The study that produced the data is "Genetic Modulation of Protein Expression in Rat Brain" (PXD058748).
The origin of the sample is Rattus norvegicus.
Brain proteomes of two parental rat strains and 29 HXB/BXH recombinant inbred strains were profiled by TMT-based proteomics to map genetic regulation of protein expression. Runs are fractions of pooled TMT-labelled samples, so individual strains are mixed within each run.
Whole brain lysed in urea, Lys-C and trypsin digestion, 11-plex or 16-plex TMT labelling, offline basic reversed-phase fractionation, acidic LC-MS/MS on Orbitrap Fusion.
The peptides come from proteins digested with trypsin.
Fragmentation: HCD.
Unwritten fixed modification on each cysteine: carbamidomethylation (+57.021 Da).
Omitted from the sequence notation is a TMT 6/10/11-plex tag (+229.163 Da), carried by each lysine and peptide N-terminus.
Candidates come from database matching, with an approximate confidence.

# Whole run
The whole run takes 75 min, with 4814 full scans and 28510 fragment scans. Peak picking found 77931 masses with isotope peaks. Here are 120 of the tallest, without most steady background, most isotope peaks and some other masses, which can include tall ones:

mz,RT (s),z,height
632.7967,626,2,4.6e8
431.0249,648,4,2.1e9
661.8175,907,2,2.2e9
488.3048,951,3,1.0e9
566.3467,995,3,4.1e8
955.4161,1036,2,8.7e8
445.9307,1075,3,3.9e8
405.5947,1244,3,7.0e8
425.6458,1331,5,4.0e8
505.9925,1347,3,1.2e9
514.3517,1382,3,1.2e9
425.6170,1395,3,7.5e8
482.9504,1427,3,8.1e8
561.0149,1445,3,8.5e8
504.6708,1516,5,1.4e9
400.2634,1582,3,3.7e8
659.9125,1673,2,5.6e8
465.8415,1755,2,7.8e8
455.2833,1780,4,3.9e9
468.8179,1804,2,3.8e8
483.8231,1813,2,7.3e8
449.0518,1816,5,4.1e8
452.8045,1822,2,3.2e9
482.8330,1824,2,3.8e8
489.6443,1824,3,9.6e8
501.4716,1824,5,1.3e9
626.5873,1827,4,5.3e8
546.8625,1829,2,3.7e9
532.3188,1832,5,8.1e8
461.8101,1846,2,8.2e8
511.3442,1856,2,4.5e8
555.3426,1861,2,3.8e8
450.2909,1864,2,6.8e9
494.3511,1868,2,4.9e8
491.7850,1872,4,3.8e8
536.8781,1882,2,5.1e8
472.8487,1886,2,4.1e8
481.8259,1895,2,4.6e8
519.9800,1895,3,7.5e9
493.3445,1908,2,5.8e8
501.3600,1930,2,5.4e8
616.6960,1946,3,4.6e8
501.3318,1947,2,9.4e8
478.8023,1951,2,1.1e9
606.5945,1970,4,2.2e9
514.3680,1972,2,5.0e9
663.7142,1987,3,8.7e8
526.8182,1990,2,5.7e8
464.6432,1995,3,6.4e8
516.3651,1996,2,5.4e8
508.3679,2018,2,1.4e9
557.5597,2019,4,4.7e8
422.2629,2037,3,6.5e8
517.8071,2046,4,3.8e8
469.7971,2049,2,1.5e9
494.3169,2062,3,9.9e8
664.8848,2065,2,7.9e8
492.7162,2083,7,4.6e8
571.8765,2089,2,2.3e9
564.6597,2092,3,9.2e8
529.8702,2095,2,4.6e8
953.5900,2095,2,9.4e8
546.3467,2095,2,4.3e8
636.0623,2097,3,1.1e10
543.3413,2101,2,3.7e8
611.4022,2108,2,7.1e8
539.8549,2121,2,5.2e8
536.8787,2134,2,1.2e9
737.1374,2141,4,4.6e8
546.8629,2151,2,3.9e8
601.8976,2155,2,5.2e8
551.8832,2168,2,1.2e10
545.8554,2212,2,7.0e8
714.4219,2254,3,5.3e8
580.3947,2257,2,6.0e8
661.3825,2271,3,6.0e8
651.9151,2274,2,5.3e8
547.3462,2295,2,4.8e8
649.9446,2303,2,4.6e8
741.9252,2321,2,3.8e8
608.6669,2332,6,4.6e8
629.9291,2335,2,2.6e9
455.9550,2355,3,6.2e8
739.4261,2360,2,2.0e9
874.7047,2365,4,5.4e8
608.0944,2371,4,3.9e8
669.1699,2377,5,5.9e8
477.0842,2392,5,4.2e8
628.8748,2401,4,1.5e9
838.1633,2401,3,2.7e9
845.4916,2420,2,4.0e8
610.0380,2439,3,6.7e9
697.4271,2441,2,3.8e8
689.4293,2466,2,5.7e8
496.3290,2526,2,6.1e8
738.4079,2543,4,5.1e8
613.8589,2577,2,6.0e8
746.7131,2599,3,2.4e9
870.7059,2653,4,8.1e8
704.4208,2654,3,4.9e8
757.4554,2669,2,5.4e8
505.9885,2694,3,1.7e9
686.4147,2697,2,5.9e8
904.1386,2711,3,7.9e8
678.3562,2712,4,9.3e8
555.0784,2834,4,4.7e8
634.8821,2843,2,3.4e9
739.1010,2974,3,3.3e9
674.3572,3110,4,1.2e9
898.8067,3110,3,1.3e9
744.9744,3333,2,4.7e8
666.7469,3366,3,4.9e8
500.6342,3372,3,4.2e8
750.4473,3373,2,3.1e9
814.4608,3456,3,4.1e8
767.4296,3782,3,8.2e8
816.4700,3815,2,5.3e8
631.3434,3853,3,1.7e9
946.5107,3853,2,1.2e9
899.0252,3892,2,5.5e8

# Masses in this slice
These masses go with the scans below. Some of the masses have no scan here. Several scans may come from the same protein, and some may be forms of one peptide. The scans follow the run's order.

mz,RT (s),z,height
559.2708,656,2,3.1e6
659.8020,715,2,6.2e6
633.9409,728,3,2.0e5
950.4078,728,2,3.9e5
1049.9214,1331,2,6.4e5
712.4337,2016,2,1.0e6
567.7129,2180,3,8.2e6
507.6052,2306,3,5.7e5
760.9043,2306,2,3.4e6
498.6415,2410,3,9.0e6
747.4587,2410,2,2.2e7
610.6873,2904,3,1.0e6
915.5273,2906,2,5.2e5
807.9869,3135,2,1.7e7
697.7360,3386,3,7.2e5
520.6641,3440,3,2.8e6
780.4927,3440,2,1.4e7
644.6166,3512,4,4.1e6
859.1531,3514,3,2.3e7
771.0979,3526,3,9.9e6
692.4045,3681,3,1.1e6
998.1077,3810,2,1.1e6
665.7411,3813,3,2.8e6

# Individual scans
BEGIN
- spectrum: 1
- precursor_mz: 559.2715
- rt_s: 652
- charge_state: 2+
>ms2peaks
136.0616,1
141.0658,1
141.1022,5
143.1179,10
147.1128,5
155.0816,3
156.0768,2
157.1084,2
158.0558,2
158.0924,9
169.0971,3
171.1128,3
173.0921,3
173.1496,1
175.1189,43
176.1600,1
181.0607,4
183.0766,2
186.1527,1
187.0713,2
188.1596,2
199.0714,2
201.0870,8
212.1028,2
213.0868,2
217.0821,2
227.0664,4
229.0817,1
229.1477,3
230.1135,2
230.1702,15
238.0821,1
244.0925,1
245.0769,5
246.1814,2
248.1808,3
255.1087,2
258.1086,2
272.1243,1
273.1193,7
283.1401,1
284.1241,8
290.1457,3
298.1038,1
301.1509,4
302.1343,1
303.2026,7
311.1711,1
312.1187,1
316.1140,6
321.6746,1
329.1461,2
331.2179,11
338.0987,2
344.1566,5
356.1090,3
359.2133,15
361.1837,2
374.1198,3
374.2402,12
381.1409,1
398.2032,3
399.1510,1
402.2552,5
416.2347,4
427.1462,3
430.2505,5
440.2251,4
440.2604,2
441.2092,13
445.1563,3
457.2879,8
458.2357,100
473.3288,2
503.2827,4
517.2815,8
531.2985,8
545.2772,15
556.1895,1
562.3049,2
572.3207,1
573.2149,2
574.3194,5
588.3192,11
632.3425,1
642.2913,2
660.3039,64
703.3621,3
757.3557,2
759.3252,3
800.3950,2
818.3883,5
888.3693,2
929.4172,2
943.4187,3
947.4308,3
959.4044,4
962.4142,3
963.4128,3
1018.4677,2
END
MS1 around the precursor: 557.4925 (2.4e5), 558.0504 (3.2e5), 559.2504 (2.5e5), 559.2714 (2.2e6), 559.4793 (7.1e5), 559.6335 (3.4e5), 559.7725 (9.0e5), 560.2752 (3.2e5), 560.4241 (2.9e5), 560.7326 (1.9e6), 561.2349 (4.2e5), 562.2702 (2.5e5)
Likeliest peptide: EGEDPADR, probability 99%
From: Phospholipase (Pld2, F1LPQ4)
Identified fragments: 175.12 is y1 | 290.15 is y2 | 361.18 is y3 | 458.24 is y4 | 759.33 is y7 | 359.21 is b1 | 416.23 is b2 | 545.28 is b3 | 660.30 is b4 | 757.36 is b5 | 943.42 is b7 | 157.11 is y1-H2O | 158.09 is y1-NH3 | 273.12 is y2-NH3 | 344.16 is y3-NH3 | 440.23 is y4-H2O | 441.21 is y4-NH3 | 642.29 is b4-H2O | 331.22 is a1 | 517.28 is a3 | 141.10 is internal PA-CO | 169.10 is internal PA | 187.07 is internal GE | 213.09 is internal DP | 217.08 is internal ED-CO | 227.07 is internal ED-H2O | 245.08 is internal ED | 284.12 is internal DPA | 399.15 is internal GEDP | 230.17 is tag ion

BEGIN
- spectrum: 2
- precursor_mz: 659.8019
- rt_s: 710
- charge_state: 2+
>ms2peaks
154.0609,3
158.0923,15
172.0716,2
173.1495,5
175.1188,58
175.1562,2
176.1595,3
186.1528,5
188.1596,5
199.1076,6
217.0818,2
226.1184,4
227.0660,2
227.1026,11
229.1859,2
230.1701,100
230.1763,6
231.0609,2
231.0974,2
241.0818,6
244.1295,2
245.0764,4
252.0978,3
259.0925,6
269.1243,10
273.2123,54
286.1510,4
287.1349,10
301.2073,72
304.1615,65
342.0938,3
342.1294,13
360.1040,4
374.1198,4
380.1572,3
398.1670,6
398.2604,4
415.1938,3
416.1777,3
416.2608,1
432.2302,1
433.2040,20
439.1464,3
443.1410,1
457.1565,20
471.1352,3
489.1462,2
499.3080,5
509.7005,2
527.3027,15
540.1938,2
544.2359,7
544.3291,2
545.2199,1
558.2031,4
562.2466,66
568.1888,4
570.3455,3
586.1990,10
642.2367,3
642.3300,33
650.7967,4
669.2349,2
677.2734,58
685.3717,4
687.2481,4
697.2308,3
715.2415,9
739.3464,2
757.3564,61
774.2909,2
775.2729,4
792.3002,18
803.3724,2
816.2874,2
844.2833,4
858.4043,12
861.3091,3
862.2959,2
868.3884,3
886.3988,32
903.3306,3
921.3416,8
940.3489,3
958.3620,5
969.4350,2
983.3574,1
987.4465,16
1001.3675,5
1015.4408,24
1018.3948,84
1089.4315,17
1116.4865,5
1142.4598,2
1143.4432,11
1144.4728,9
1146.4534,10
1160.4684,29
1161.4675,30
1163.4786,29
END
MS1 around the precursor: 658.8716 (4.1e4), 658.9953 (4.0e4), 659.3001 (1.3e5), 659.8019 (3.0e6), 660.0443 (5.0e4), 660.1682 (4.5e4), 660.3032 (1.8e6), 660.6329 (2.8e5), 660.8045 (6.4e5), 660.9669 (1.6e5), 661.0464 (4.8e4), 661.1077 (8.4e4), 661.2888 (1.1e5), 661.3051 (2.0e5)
Likeliest peptide: APEDDEEER, probability 99%
From: Mitochondrial inner membrane m-AAA protease component paraplegin (Spg7, Q7TT47)
Identified fragments: 175.12 is y1 | 304.16 is y2 | 433.20 is y3 | 562.25 is y4 | 677.27 is y5 | 792.30 is y6 | 921.34 is y7 | 1018.39 is y8 | 509.70 is y8++ | 301.21 is b1 | 398.26 is b2 | 527.30 is b3 | 642.33 is b4 | 757.36 is b5 | 886.40 is b6 | 1015.44 is b7 | 158.09 is y1-NH3 | 286.15 is y2-H2O | 287.13 is y2-NH3 | 415.19 is y3-H2O | 416.18 is y3-NH3 | 544.24 is y4-H2O | 545.22 is y4-NH3 | 774.29 is y6-H2O | 775.27 is y6-NH3 | 903.33 is y7-H2O | 1001.37 is y8-NH3 | 739.35 is b5-H2O | 868.39 is b6-H2O | 273.21 is a1 | 499.31 is a3 | 858.40 is a6 | 987.45 is a7 | 650.80 is precursor-H2O++ | 199.11 is internal PE-CO | 217.08 is internal ED-CO | 227.07 is internal ED-H2O | 227.10 is internal PE | 231.06 is internal DD | 231.10 is internal EE-CO | 241.08 is internal EE-H2O | 245.08 is internal ED | 259.09 is internal EE | 342.09 is internal EDD-H2O | 342.13 is internal PED | 360.10 is internal EDD | 374.12 is internal DEE | 457.16 is internal PEDD | 489.15 is internal EDDE | 586.20 is internal PEDDE | 715.24 is internal PEDDEE | 230.17 is tag ion

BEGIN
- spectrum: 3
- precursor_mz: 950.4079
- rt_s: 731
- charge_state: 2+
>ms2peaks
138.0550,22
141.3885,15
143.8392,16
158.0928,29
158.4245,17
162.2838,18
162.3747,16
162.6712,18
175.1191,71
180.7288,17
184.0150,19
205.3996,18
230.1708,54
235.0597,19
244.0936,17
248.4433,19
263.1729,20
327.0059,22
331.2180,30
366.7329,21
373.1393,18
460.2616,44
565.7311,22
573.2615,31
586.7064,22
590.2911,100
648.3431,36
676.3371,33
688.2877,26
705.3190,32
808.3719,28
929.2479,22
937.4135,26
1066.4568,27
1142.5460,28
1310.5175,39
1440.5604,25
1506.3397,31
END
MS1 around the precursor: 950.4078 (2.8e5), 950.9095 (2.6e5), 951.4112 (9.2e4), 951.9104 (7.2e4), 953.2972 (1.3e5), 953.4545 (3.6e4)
Likeliest peptide: TESECTEEDQTGER, probability 99%
From: Rho guanine nucleotide exchange factor 25 (Arhgef25, Q6P720)
Identified fragments: 175.12 is y1 | 590.29 is y5 | 705.32 is y6 | 1440.56 is y12 | 331.22 is b1 | 460.26 is b2 | 676.34 is b4 | 937.41 is b6 | 1066.46 is b7 | 1310.52 is b9 | 158.09 is y1-NH3 | 573.26 is y5-NH3 | 688.29 is y6-NH3 | 648.34 is a4 | 244.09 is internal DQ | 230.17 is tag ion

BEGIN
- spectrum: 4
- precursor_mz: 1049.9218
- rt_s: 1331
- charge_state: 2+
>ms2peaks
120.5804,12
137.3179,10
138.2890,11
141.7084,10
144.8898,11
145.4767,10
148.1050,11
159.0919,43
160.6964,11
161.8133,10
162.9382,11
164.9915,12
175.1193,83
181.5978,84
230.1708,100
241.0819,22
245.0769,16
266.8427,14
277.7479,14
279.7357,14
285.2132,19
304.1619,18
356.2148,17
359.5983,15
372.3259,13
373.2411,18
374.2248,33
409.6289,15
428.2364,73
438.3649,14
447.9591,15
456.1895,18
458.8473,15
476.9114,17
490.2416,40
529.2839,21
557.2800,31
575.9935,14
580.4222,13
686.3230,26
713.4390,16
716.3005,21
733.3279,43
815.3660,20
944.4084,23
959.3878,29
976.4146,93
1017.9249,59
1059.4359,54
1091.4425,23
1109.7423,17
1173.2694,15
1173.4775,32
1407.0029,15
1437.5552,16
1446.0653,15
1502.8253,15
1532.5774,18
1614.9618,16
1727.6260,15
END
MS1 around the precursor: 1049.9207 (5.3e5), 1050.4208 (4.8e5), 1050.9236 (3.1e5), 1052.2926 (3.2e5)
Likeliest peptide: M[Oxidation]DEEEEDNEGGEWER, probability 90%
From: Eukaryotic translation initiation factor 3 subunit C (Eif3c, B5DFC8)
Identified fragments: 175.12 is y1 | 304.16 is y2 | 490.24 is y3 | 733.33 is y6 | 976.41 is y8 | 1091.44 is y9 | 716.30 is y6-NH3 | 959.39 is y8-NH3 | 428.24 is b2-CH4SO | 557.28 is b3-CH4SO | 686.32 is b4-CH4SO | 815.37 is b5-CH4SO | 944.41 is b6-CH4SO | 1059.44 is b7-CH4SO | 1173.48 is b8-CH4SO | 1017.92 is precursor-CH4SO++ | 159.09 is immonium W | 230.17 is tag ion

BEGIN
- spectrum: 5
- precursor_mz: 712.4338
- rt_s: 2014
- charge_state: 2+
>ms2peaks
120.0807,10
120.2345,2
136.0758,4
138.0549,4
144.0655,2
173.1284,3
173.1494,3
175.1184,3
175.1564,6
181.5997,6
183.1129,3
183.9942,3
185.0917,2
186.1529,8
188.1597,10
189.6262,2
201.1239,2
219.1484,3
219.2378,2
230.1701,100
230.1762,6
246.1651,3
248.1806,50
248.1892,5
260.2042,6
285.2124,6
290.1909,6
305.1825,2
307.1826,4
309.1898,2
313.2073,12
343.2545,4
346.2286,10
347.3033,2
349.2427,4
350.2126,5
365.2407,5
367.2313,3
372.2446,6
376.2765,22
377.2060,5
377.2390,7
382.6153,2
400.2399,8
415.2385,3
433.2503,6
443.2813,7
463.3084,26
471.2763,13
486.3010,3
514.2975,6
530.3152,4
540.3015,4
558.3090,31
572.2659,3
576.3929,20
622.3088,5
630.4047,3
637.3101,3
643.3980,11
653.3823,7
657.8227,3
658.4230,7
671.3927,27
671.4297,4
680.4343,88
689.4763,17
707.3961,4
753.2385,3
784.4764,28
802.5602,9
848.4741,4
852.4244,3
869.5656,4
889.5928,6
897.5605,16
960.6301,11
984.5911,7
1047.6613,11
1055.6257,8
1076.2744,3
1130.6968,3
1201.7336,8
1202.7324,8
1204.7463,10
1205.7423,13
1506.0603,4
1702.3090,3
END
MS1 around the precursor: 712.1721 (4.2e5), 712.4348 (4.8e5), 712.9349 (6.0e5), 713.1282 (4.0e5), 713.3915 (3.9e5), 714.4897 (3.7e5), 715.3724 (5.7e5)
Likeliest peptide: M[Oxidation]SASILLSK, probability 99%
From: Protein unc-45 homolog A (Unc45a, Q32PZ3)
Identified fragments: 376.28 is y1 | 463.31 is y2 | 576.39 is y3 | 689.48 is y4 | 802.56 is y5 | 889.59 is y6 | 960.63 is y7 | 1047.66 is y8 | 377.21 is b1 | 622.31 is b4 | 848.47 is b6 | 400.24 is b2-CH4SO | 471.28 is b3-CH4SO | 558.31 is b4-CH4SO | 671.39 is b5-CH4SO | 784.48 is b6-CH4SO | 897.56 is b7-CH4SO | 984.59 is b8-CH4SO | 680.43 is precursor-CH4SO++ | 230.17 is tag ion

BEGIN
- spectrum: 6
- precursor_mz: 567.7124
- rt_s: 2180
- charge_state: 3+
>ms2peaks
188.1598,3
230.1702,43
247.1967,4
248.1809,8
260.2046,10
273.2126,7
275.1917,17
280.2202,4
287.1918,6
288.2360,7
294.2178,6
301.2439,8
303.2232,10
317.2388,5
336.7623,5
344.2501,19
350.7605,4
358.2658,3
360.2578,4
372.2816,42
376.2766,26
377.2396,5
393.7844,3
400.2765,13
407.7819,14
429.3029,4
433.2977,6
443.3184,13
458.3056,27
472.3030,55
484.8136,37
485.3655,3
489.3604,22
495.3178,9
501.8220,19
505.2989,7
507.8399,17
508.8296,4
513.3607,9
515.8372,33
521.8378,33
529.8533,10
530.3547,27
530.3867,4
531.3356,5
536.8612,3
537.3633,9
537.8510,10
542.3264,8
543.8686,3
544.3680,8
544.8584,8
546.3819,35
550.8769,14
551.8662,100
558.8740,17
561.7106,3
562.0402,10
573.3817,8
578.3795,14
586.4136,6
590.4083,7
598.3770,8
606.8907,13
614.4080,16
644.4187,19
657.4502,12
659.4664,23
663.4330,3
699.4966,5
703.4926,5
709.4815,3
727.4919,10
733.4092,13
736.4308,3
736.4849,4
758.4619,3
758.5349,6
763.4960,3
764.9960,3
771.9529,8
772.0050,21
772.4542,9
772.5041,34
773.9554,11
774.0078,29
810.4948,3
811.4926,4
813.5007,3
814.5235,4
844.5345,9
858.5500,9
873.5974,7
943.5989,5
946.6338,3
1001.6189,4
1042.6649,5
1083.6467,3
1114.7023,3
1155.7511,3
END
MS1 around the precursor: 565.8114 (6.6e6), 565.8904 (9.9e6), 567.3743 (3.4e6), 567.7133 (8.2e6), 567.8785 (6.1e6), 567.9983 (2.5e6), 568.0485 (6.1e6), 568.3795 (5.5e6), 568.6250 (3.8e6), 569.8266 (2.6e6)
Likeliest peptide: KLNEVIGLK, probability 99%
From: BAI1-associated protein 3 (Baiap3, A0ABK0LCH6)
Identified fragments: 376.28 is y1 | 489.36 is y2 | 546.38 is y3 | 659.47 is y4 | 758.53 is y5 | 1001.62 is y7 | 1114.70 is y8 | 294.22 is b1++ | 350.76 is b2++ | 407.78 is b3++ | 943.60 is b4 | 472.30 is b4++ | 1042.66 is b5 | 521.84 is b5++ | 1155.75 is b6 | 578.38 is b6++ | 606.89 is b7++ | 663.43 is b8++ | 358.27 is y1-H2O | 598.38 is b7-NH3++ | 561.71 is precursor-H2O+++ | 562.04 is precursor-NH3+++ | 230.17 is tag ion

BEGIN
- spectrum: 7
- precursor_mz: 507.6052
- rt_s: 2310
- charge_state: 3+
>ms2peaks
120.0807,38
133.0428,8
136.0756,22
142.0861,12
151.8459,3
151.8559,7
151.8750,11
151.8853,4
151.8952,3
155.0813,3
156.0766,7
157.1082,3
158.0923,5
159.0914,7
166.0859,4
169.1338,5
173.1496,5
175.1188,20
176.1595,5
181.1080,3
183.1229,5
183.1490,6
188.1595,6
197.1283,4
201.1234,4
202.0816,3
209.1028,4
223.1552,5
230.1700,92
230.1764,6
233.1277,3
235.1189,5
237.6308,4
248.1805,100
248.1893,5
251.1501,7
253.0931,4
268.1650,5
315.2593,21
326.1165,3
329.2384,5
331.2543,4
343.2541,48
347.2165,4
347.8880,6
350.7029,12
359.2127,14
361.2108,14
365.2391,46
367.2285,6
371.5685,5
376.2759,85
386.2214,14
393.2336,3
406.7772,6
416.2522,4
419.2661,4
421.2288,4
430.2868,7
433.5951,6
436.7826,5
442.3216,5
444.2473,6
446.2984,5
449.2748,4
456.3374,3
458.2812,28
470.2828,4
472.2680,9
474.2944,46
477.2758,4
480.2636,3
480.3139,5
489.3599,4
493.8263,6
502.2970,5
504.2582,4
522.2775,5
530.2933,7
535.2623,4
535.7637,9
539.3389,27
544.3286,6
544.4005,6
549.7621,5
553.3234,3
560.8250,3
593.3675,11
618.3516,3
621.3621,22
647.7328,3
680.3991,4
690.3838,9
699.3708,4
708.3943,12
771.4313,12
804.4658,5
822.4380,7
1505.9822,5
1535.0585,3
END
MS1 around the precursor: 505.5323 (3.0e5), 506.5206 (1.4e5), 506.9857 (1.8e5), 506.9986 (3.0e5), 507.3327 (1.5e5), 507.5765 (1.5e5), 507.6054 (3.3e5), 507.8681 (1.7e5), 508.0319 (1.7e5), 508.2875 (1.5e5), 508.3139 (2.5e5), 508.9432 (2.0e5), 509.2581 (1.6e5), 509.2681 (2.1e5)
Likeliest peptide: LMFSNCYK, probability 99%
From: Bromodomain containing 4 (Brd4, D3ZGX8)
Identified fragments: 376.28 is y1 | 539.34 is y2 | 699.37 is y3 | 343.25 is b1 | 474.29 is b2 | 621.36 is b3 | 708.39 is b4 | 822.44 is b5 | 690.38 is b4-H2O | 315.26 is a1 | 446.30 is a2 | 593.37 is a3 | 680.40 is a4 | 120.08 is immonium F | 133.04 is immonium C(cam) | 136.08 is immonium Y | 230.17 is tag ion

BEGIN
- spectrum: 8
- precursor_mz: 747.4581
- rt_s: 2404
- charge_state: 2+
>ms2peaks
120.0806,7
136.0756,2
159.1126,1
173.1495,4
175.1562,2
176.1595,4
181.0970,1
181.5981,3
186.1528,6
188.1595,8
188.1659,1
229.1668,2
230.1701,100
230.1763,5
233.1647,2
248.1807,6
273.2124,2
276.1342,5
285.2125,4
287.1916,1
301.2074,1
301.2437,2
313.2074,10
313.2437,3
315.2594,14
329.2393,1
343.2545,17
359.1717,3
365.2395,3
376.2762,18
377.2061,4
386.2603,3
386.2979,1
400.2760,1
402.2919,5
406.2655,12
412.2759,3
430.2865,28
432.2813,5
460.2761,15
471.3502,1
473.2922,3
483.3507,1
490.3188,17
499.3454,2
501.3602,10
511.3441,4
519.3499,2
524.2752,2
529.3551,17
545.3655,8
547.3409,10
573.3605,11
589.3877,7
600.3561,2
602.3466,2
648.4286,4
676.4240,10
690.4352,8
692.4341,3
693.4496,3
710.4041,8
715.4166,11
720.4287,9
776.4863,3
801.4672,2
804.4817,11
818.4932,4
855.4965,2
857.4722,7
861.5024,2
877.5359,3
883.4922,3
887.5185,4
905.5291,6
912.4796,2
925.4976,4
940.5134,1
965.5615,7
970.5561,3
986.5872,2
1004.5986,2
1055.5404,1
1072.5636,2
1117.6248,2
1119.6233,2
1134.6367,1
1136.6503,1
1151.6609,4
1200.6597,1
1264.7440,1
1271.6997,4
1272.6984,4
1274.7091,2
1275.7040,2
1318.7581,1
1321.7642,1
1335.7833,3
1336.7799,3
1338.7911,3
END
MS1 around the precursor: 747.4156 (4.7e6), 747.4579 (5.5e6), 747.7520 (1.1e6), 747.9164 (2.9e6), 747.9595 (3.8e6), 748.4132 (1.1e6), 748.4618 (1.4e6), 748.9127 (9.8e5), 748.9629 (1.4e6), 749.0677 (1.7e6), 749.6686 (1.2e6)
Likeliest peptide: LSVFQTVNK, probability 99%
From: Monocarboxylate transporter 1 (Slc16a1, P53987)
Identified fragments: 376.28 is y1 | 490.32 is y2 | 589.39 is y3 | 690.44 is y4 | 818.49 is y5 | 965.56 is y6 | 1151.66 is y8 | 343.25 is b1 | 430.29 is b2 | 529.36 is b3 | 676.42 is b4 | 804.48 is b5 | 905.53 is b6 | 1004.60 is b7 | 473.29 is y2-NH3 | 801.47 is y5-NH3 | 1134.64 is y8-NH3 | 412.28 is b2-H2O | 511.34 is b3-H2O | 887.52 is b6-H2O | 986.59 is b7-H2O | 315.26 is a1 | 402.29 is a2 | 501.36 is a3 | 648.43 is a4 | 776.49 is a5 | 877.54 is a6 | 120.08 is immonium F | 230.17 is tag ion

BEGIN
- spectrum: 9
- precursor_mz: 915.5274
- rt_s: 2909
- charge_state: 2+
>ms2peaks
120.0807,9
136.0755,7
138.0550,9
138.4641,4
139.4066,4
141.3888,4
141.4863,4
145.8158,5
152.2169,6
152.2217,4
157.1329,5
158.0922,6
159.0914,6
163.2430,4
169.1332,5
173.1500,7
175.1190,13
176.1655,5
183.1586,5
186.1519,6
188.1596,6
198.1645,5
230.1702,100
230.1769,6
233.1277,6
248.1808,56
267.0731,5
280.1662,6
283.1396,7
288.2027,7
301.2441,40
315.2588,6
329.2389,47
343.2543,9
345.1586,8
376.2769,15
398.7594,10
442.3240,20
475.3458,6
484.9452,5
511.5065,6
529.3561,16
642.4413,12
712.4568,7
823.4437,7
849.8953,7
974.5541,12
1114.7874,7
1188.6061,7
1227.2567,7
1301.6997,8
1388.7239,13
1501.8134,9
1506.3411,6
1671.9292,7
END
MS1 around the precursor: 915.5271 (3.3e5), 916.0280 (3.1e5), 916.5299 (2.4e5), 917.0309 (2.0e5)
Likeliest peptide: VISLTACLVNQNLR, probability 99%
From: Thy-1 membrane glycoprotein (Thy1, P01830)
Identified fragments: 175.12 is y1 | 288.20 is y2 | 1188.61 is y10 | 1301.70 is y11 | 1388.72 is y12 | 1501.81 is y13 | 329.24 is b1 | 442.32 is b2 | 529.36 is b3 | 642.44 is b4 | 974.55 is b7 | 158.09 is y1-NH3 | 301.24 is a1 | 345.16 is internal ACL | 230.17 is tag ion

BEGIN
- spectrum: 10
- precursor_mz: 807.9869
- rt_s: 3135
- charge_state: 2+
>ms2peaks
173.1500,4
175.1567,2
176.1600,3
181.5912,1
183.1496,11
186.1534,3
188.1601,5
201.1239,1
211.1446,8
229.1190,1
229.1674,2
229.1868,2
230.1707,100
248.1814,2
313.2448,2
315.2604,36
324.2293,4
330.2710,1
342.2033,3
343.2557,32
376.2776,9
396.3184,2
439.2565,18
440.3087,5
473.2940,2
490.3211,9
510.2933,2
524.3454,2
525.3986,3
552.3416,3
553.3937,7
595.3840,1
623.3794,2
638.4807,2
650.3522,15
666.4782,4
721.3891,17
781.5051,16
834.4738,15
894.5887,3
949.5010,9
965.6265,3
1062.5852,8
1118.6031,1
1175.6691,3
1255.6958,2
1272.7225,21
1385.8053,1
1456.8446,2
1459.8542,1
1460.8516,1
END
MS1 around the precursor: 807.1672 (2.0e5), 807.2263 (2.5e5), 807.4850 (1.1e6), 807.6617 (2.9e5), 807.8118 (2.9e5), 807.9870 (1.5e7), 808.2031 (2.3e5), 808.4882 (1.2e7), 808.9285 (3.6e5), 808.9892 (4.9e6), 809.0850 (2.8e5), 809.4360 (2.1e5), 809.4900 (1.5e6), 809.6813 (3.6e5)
Likeliest peptide: LPLLDIACNK, probability 99%
From: Phytanoyl-CoA hydroxylase-interacting protein (Phyhip, Q568Z9)
Identified fragments: 376.28 is y1 | 490.32 is y2 | 650.35 is y3 | 721.39 is y4 | 834.47 is y5 | 949.50 is y6 | 1062.59 is y7 | 1175.67 is y8 | 1272.72 is y9 | 343.26 is b1 | 440.31 is b2 | 553.39 is b3 | 666.48 is b4 | 781.51 is b5 | 894.59 is b6 | 965.63 is b7 | 473.29 is y2-NH3 | 1255.70 is y9-NH3 | 315.26 is a1 | 525.40 is a3 | 638.48 is a4 | 183.15 is internal PL-CO | 201.12 is internal LD-CO | 211.14 is internal PL | 229.12 is internal LD | 324.23 is internal PLL | 342.20 is internal LLD | 439.26 is internal PLLD | 552.34 is internal PLLDI | 623.38 is internal PLLDIA | 230.17 is tag ion

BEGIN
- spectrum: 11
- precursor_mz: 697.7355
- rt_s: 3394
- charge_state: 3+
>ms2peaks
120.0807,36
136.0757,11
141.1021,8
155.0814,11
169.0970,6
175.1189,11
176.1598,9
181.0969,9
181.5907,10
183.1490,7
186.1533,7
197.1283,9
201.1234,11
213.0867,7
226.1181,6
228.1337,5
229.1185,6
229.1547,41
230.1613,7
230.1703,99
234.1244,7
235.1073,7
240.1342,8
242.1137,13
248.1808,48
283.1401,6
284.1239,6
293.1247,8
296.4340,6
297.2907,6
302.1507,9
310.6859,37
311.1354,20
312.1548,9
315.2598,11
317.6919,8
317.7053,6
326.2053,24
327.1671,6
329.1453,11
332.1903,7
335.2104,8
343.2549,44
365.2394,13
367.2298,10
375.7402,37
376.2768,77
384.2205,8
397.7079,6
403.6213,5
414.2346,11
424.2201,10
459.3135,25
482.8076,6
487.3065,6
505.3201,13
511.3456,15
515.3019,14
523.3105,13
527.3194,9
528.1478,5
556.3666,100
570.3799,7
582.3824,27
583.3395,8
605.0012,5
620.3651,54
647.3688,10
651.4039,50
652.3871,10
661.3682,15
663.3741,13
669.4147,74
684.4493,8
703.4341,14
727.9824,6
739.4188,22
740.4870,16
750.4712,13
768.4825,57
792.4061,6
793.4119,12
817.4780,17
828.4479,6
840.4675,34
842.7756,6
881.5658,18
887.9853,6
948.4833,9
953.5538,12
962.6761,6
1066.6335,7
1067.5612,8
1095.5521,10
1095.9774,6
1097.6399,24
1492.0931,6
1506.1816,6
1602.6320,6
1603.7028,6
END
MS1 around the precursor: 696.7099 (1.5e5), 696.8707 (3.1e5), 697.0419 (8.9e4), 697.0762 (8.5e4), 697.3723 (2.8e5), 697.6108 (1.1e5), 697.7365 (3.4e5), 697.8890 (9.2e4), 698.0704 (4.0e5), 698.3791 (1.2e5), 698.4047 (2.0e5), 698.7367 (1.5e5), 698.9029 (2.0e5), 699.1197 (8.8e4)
Likeliest peptide: LPAASVLTDINFPM[Oxidation]K, probability 99%
From: Adhesion G protein-coupled receptor B3 (Adgrb3, D4A831)
Identified fragments: 376.28 is y1 | 523.31 is y2 | 620.37 is y3 | 310.69 is y3++ | 384.22 is y4++ | 343.25 is b1 | 511.35 is b3 | 582.38 is b4 | 669.41 is b5 | 768.48 is b6 | 881.57 is b7 | 1097.64 is b9 | 459.31 is y2-CH4SO | 556.37 is y3-CH4SO | 703.43 is y4-CH4SO | 817.48 is y5-CH4SO | 651.40 is b5-H2O | 750.47 is b6-H2O | 315.26 is a1 | 740.49 is a6 | 240.13 is internal PAA | 327.17 is internal PAAS | 120.08 is immonium F | 230.17 is tag ion

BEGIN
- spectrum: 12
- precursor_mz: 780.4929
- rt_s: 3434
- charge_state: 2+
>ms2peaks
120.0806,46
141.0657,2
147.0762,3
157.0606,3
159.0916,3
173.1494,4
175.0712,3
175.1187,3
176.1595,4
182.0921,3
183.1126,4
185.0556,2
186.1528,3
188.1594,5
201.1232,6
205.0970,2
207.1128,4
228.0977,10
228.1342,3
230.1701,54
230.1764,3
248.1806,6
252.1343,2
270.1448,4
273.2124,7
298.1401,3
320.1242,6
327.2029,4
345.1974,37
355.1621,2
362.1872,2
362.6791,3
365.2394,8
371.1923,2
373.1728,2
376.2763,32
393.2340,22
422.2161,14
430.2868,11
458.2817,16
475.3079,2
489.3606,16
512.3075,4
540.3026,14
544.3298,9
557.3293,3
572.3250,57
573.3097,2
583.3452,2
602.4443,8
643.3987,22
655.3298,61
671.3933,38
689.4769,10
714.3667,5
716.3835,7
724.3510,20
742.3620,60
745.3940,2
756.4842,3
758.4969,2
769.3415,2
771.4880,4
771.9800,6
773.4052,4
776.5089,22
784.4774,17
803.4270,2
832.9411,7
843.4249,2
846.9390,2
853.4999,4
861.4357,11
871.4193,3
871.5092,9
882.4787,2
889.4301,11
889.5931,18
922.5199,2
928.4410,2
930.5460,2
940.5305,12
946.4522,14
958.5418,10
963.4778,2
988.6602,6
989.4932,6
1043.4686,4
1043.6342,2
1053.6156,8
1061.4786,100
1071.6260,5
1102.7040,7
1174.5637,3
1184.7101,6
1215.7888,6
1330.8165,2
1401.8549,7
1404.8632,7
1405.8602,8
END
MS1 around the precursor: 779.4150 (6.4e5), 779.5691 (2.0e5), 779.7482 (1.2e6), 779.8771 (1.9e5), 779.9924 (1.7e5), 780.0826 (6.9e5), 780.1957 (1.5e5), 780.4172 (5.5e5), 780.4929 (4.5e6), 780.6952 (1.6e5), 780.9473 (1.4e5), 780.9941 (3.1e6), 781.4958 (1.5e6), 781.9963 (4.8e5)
Likeliest peptide: DLNVISSLLK, probability 99%
From: Rho GTPase-activating protein 21 (Arhgap21, A0A8I6GDA1)
Identified fragments: 376.28 is y1 | 489.36 is y2 | 602.44 is y3 | 689.48 is y4 | 776.51 is y5 | 889.59 is y6 | 988.66 is y7 | 1102.70 is y8 | 1215.79 is y9 | 345.20 is b1 | 458.28 is b2 | 572.33 is b3 | 671.39 is b4 | 784.48 is b5 | 871.51 is b6 | 958.54 is b7 | 1071.63 is b8 | 1184.71 is b9 | 758.50 is y5-H2O | 853.50 is b6-H2O | 940.53 is b7-H2O | 1053.62 is b8-H2O | 430.29 is a2 | 544.33 is a3 | 643.40 is a4 | 756.48 is a5 | 930.55 is a7 | 1043.63 is a8 | 771.49 is precursor-H2O++ | 771.98 is precursor-NH3++ | 327.20 is internal LNV | 230.17 is tag ion

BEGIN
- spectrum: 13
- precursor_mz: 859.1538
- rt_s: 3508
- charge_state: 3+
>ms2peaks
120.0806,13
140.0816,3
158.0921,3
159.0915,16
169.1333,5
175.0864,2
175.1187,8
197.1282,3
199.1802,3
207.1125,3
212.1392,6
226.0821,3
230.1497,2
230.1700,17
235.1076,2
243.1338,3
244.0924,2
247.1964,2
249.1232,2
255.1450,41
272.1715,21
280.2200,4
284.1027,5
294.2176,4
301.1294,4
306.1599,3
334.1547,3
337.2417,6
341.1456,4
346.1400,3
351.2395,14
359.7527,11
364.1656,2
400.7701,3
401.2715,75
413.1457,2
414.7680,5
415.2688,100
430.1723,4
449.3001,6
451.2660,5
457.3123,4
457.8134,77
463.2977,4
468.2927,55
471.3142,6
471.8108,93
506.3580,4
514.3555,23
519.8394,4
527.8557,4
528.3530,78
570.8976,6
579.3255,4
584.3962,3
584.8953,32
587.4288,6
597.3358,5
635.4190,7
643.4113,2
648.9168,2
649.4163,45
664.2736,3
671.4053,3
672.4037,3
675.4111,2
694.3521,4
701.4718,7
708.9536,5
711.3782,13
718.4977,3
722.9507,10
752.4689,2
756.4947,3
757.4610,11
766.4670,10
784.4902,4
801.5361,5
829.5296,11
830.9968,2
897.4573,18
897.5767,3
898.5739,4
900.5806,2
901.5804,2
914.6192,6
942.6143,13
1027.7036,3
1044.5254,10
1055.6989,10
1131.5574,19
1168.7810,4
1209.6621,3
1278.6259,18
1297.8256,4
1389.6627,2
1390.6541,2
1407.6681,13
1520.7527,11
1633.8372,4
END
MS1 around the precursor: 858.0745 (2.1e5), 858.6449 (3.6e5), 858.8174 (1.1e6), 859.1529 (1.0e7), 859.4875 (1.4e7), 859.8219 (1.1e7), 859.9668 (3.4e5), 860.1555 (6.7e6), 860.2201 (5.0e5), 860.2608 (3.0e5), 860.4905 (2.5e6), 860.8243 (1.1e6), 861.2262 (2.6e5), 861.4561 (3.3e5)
Likeliest peptide: KNQLLLEFSFWNEPVPR, probability 99%
From: Glioblastoma amplified sequence (Nipsnap2, Q5RK08)
Identified fragments: 175.12 is y1 | 272.17 is y2 | 468.29 is y4 | 597.34 is y5 | 711.38 is y6 | 897.46 is y7 | 1044.53 is y8 | 1131.56 is y9 | 1278.63 is y10 | 1407.67 is y11 | 1520.75 is y12 | 1633.84 is y13 | 587.43 is b1 | 294.22 is b1++ | 701.47 is b2 | 351.24 is b2++ | 829.53 is b3 | 415.27 is b3++ | 942.61 is b4 | 471.81 is b4++ | 1055.70 is b5 | 528.35 is b5++ | 1168.78 is b6 | 584.90 is b6++ | 1297.83 is b7 | 649.42 is b7++ | 722.95 is b8++ | 766.47 is b9++ | 158.09 is y1-NH3 | 255.15 is y2-NH3 | 451.27 is y4-NH3 | 579.33 is y5-H2O | 694.35 is y6-NH3 | 1389.66 is y11-H2O | 1390.65 is y11-NH3 | 463.30 is b4-NH3++ | 519.84 is b5-NH3++ | 757.46 is b9-H2O++ | 831.00 is b10-H2O++ | 801.54 is a3 | 914.62 is a4 | 1027.70 is a5 | 169.13 is internal PV-CO | 197.13 is internal PV | 207.11 is internal FS-CO | 226.08 is internal NE-H2O | 235.11 is internal FS | 243.13 is internal LE | 244.09 is internal NE | 301.13 is internal WN | 306.16 is internal FW-CO | 334.15 is internal FW | 341.15 is internal NEP | 430.17 is internal WNE | 120.08 is immonium F | 159.09 is immonium W | 230.17 is tag ion

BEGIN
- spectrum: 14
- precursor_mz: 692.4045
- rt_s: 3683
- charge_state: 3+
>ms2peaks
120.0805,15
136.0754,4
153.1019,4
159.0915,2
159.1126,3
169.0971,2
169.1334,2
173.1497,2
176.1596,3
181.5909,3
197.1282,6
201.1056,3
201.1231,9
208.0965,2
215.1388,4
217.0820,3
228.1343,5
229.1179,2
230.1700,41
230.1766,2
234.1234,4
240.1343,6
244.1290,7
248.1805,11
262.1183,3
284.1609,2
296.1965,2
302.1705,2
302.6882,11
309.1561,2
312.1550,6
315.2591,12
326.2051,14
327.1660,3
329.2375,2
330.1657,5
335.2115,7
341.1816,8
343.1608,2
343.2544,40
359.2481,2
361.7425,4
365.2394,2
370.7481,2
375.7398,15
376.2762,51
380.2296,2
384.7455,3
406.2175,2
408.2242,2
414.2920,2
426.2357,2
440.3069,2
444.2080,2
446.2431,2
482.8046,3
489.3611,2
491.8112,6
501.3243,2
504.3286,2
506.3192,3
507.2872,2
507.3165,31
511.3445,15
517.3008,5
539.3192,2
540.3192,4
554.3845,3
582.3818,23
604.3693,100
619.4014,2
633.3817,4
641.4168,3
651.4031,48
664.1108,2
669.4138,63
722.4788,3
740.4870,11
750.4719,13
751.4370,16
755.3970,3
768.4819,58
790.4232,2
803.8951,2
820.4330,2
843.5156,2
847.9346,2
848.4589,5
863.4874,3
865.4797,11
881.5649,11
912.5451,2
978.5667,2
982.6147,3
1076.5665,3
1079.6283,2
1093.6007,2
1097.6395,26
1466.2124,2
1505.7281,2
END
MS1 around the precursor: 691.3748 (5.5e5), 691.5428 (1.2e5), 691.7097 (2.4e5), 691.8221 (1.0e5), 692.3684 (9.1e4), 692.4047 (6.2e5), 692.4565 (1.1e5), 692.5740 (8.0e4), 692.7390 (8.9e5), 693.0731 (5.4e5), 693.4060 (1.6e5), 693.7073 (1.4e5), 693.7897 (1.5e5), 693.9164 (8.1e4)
Relative to scan 11, this peptide measures about 15.99 Da lighter. The peaks in common include that scan's b1, b3, b4, b5, b6, b7, b9 and y1. Moved by the same mass, divided by the ion's charge: scan 11's y2 to 507.32, y3 to 604.37, y3++ to 302.69.
Likeliest peptide: LPAASVLTDINFPMK, probability 99%
From: Adhesion G protein-coupled receptor B3 (Adgrb3, D4A831)
Identified fragments: 376.28 is y1 | 507.32 is y2 | 604.37 is y3 | 302.69 is y3++ | 751.44 is y4 | 865.48 is y5 | 978.57 is y6 | 1093.60 is y7 | 343.25 is b1 | 440.31 is b2 | 511.34 is b3 | 582.38 is b4 | 669.41 is b5 | 768.48 is b6 | 881.56 is b7 | 982.61 is b8 | 1097.64 is b9 | 359.25 is y1-NH3 | 848.46 is y5-NH3 | 1076.57 is y7-NH3 | 651.40 is b5-H2O | 750.47 is b6-H2O | 1079.63 is b9-H2O | 315.26 is a1 | 554.38 is a4 | 641.42 is a5 | 740.49 is a6 | 169.10 is internal PA | 197.13 is internal LT-H2O | 201.12 is internal DI-CO | 215.14 is internal LT | 217.08 is internal TD | 228.13 is internal IN | 229.12 is internal DI | 234.12 is internal NF-CO | 240.13 is internal PAA | 262.12 is internal NF | 312.16 is internal LTD-H2O | 327.17 is internal PAAS | 330.17 is internal LTD | 343.16 is internal DIN | 426.24 is internal PAASV | 444.21 is internal TDIN | 539.32 is internal PAASVL | 120.08 is immonium F | 230.17 is tag ion

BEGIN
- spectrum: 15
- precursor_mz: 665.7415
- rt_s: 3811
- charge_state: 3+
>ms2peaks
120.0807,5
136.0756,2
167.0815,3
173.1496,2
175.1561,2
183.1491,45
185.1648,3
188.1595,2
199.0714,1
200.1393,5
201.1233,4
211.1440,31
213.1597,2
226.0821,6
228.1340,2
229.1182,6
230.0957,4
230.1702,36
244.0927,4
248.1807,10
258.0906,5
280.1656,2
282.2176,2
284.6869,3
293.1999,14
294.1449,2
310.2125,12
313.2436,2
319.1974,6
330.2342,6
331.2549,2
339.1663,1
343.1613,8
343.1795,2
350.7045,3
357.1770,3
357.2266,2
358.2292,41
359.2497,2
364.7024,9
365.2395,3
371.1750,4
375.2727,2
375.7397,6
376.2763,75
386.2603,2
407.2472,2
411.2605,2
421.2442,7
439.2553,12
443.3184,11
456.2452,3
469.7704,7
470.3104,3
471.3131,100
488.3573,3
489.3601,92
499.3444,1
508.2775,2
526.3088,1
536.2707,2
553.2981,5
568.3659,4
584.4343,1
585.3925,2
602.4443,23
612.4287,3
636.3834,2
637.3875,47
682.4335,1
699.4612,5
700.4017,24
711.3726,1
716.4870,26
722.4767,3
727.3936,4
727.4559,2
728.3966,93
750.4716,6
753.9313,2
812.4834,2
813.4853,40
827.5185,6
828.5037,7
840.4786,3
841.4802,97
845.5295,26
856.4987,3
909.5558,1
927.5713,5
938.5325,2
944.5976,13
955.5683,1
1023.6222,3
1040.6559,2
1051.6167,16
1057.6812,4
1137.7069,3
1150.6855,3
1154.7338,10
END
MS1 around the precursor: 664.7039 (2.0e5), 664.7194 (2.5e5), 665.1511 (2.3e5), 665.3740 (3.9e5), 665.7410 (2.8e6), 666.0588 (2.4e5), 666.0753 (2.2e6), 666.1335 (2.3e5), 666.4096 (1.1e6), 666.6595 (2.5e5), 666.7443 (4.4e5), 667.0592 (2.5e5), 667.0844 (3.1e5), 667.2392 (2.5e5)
Likeliest peptide: QLPCIPLVENLLK, probability 99%
From: Calmodulin-regulated spectrin-associated protein 2 (Camsap2, D4AEC2)
Identified fragments: 376.28 is y1 | 489.36 is y2 | 602.44 is y3 | 716.49 is y4 | 845.53 is y5 | 944.60 is y6 | 1057.68 is y7 | 1154.73 is y8 | 358.23 is b1 | 471.31 is b2 | 568.37 is b3 | 728.40 is b4 | 841.48 is b5 | 938.53 is b6 | 1051.62 is b7 | 1150.69 is b8 | 359.25 is y1-NH3 | 584.43 is y3-H2O | 699.46 is y4-NH3 | 827.52 is y5-H2O | 828.50 is y5-NH3 | 927.57 is y6-NH3 | 1040.66 is y7-NH3 | 1137.71 is y8-NH3 | 711.37 is b4-NH3 | 330.23 is a1 | 443.32 is a2 | 700.40 is a4 | 813.49 is a5 | 1023.62 is a7 | 183.15 is internal LP-CO | 185.16 is internal LV-CO | 200.14 is internal NL-CO | 201.12 is internal VE-CO | 211.14 is internal LP | 213.16 is internal LV | 226.08 is internal EN-H2O | 228.13 is internal NL | 229.12 is internal VE | 230.10 is internal PC-CO | 244.09 is internal EN | 258.09 is internal PC | 310.21 is internal PLV | 339.17 is internal ENL-H2O | 343.16 is internal VEN | 357.18 is internal ENL | 371.18 is internal LPC | 439.26 is internal PLVE | 456.25 is internal LVEN | 553.30 is internal PLVEN | 230.17 is tag ion

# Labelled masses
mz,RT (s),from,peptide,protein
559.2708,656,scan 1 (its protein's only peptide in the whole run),EGEDPADR,Pld2 (rests on one peptide)
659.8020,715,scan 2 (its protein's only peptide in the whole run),APEDDEEER,Spg7 (rests on one peptide)
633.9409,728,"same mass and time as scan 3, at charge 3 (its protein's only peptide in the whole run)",TESECTEEDQTGER,Arhgef25 (rests on one peptide)
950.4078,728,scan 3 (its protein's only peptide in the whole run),TESECTEEDQTGER,Arhgef25 (rests on one peptide)
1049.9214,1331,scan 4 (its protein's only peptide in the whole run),M[Oxidation]DEEEEDNEGGEWER,Eif3c (rests on one peptide)
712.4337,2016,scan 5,M[Oxidation]SASILLSK,Unc45a
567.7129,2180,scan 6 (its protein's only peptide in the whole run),KLNEVIGLK,Baiap3 (rests on one peptide)
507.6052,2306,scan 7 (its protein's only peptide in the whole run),LMFSNCYK,Brd4 (rests on one peptide)
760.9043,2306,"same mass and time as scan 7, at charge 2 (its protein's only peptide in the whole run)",LMFSNCYK,Brd4 (rests on one peptide)
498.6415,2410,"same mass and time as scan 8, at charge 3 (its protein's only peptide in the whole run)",LSVFQTVNK,Slc16a1 (rests on one peptide)
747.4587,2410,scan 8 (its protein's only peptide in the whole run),LSVFQTVNK,Slc16a1 (rests on one peptide)
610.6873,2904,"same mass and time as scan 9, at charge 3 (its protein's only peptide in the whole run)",VISLTACLVNQNLR,Thy1 (rests on one peptide)
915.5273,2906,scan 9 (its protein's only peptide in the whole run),VISLTACLVNQNLR,Thy1 (rests on one peptide)
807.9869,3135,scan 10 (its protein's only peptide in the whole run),LPLLDIACNK,Phyhip (rests on one peptide)
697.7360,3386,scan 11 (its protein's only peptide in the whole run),LPAASVLTDINFPM[Oxidation]K,Adgrb3 (rests on one peptide)
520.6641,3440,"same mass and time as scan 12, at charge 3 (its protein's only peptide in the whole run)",DLNVISSLLK,Arhgap21 (rests on one peptide)
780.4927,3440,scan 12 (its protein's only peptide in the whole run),DLNVISSLLK,Arhgap21 (rests on one peptide)
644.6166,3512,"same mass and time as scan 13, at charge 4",KNQLLLEFSFWNEPVPR,Nipsnap2
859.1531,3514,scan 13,KNQLLLEFSFWNEPVPR,Nipsnap2
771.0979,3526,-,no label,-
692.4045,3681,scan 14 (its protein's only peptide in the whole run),LPAASVLTDINFPMK,Adgrb3 (rests on one peptide)
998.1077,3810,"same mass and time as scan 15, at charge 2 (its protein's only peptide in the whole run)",QLPCIPLVENLLK,Camsap2 (rests on one peptide)
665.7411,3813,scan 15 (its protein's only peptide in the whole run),QLPCIPLVENLLK,Camsap2 (rests on one peptide)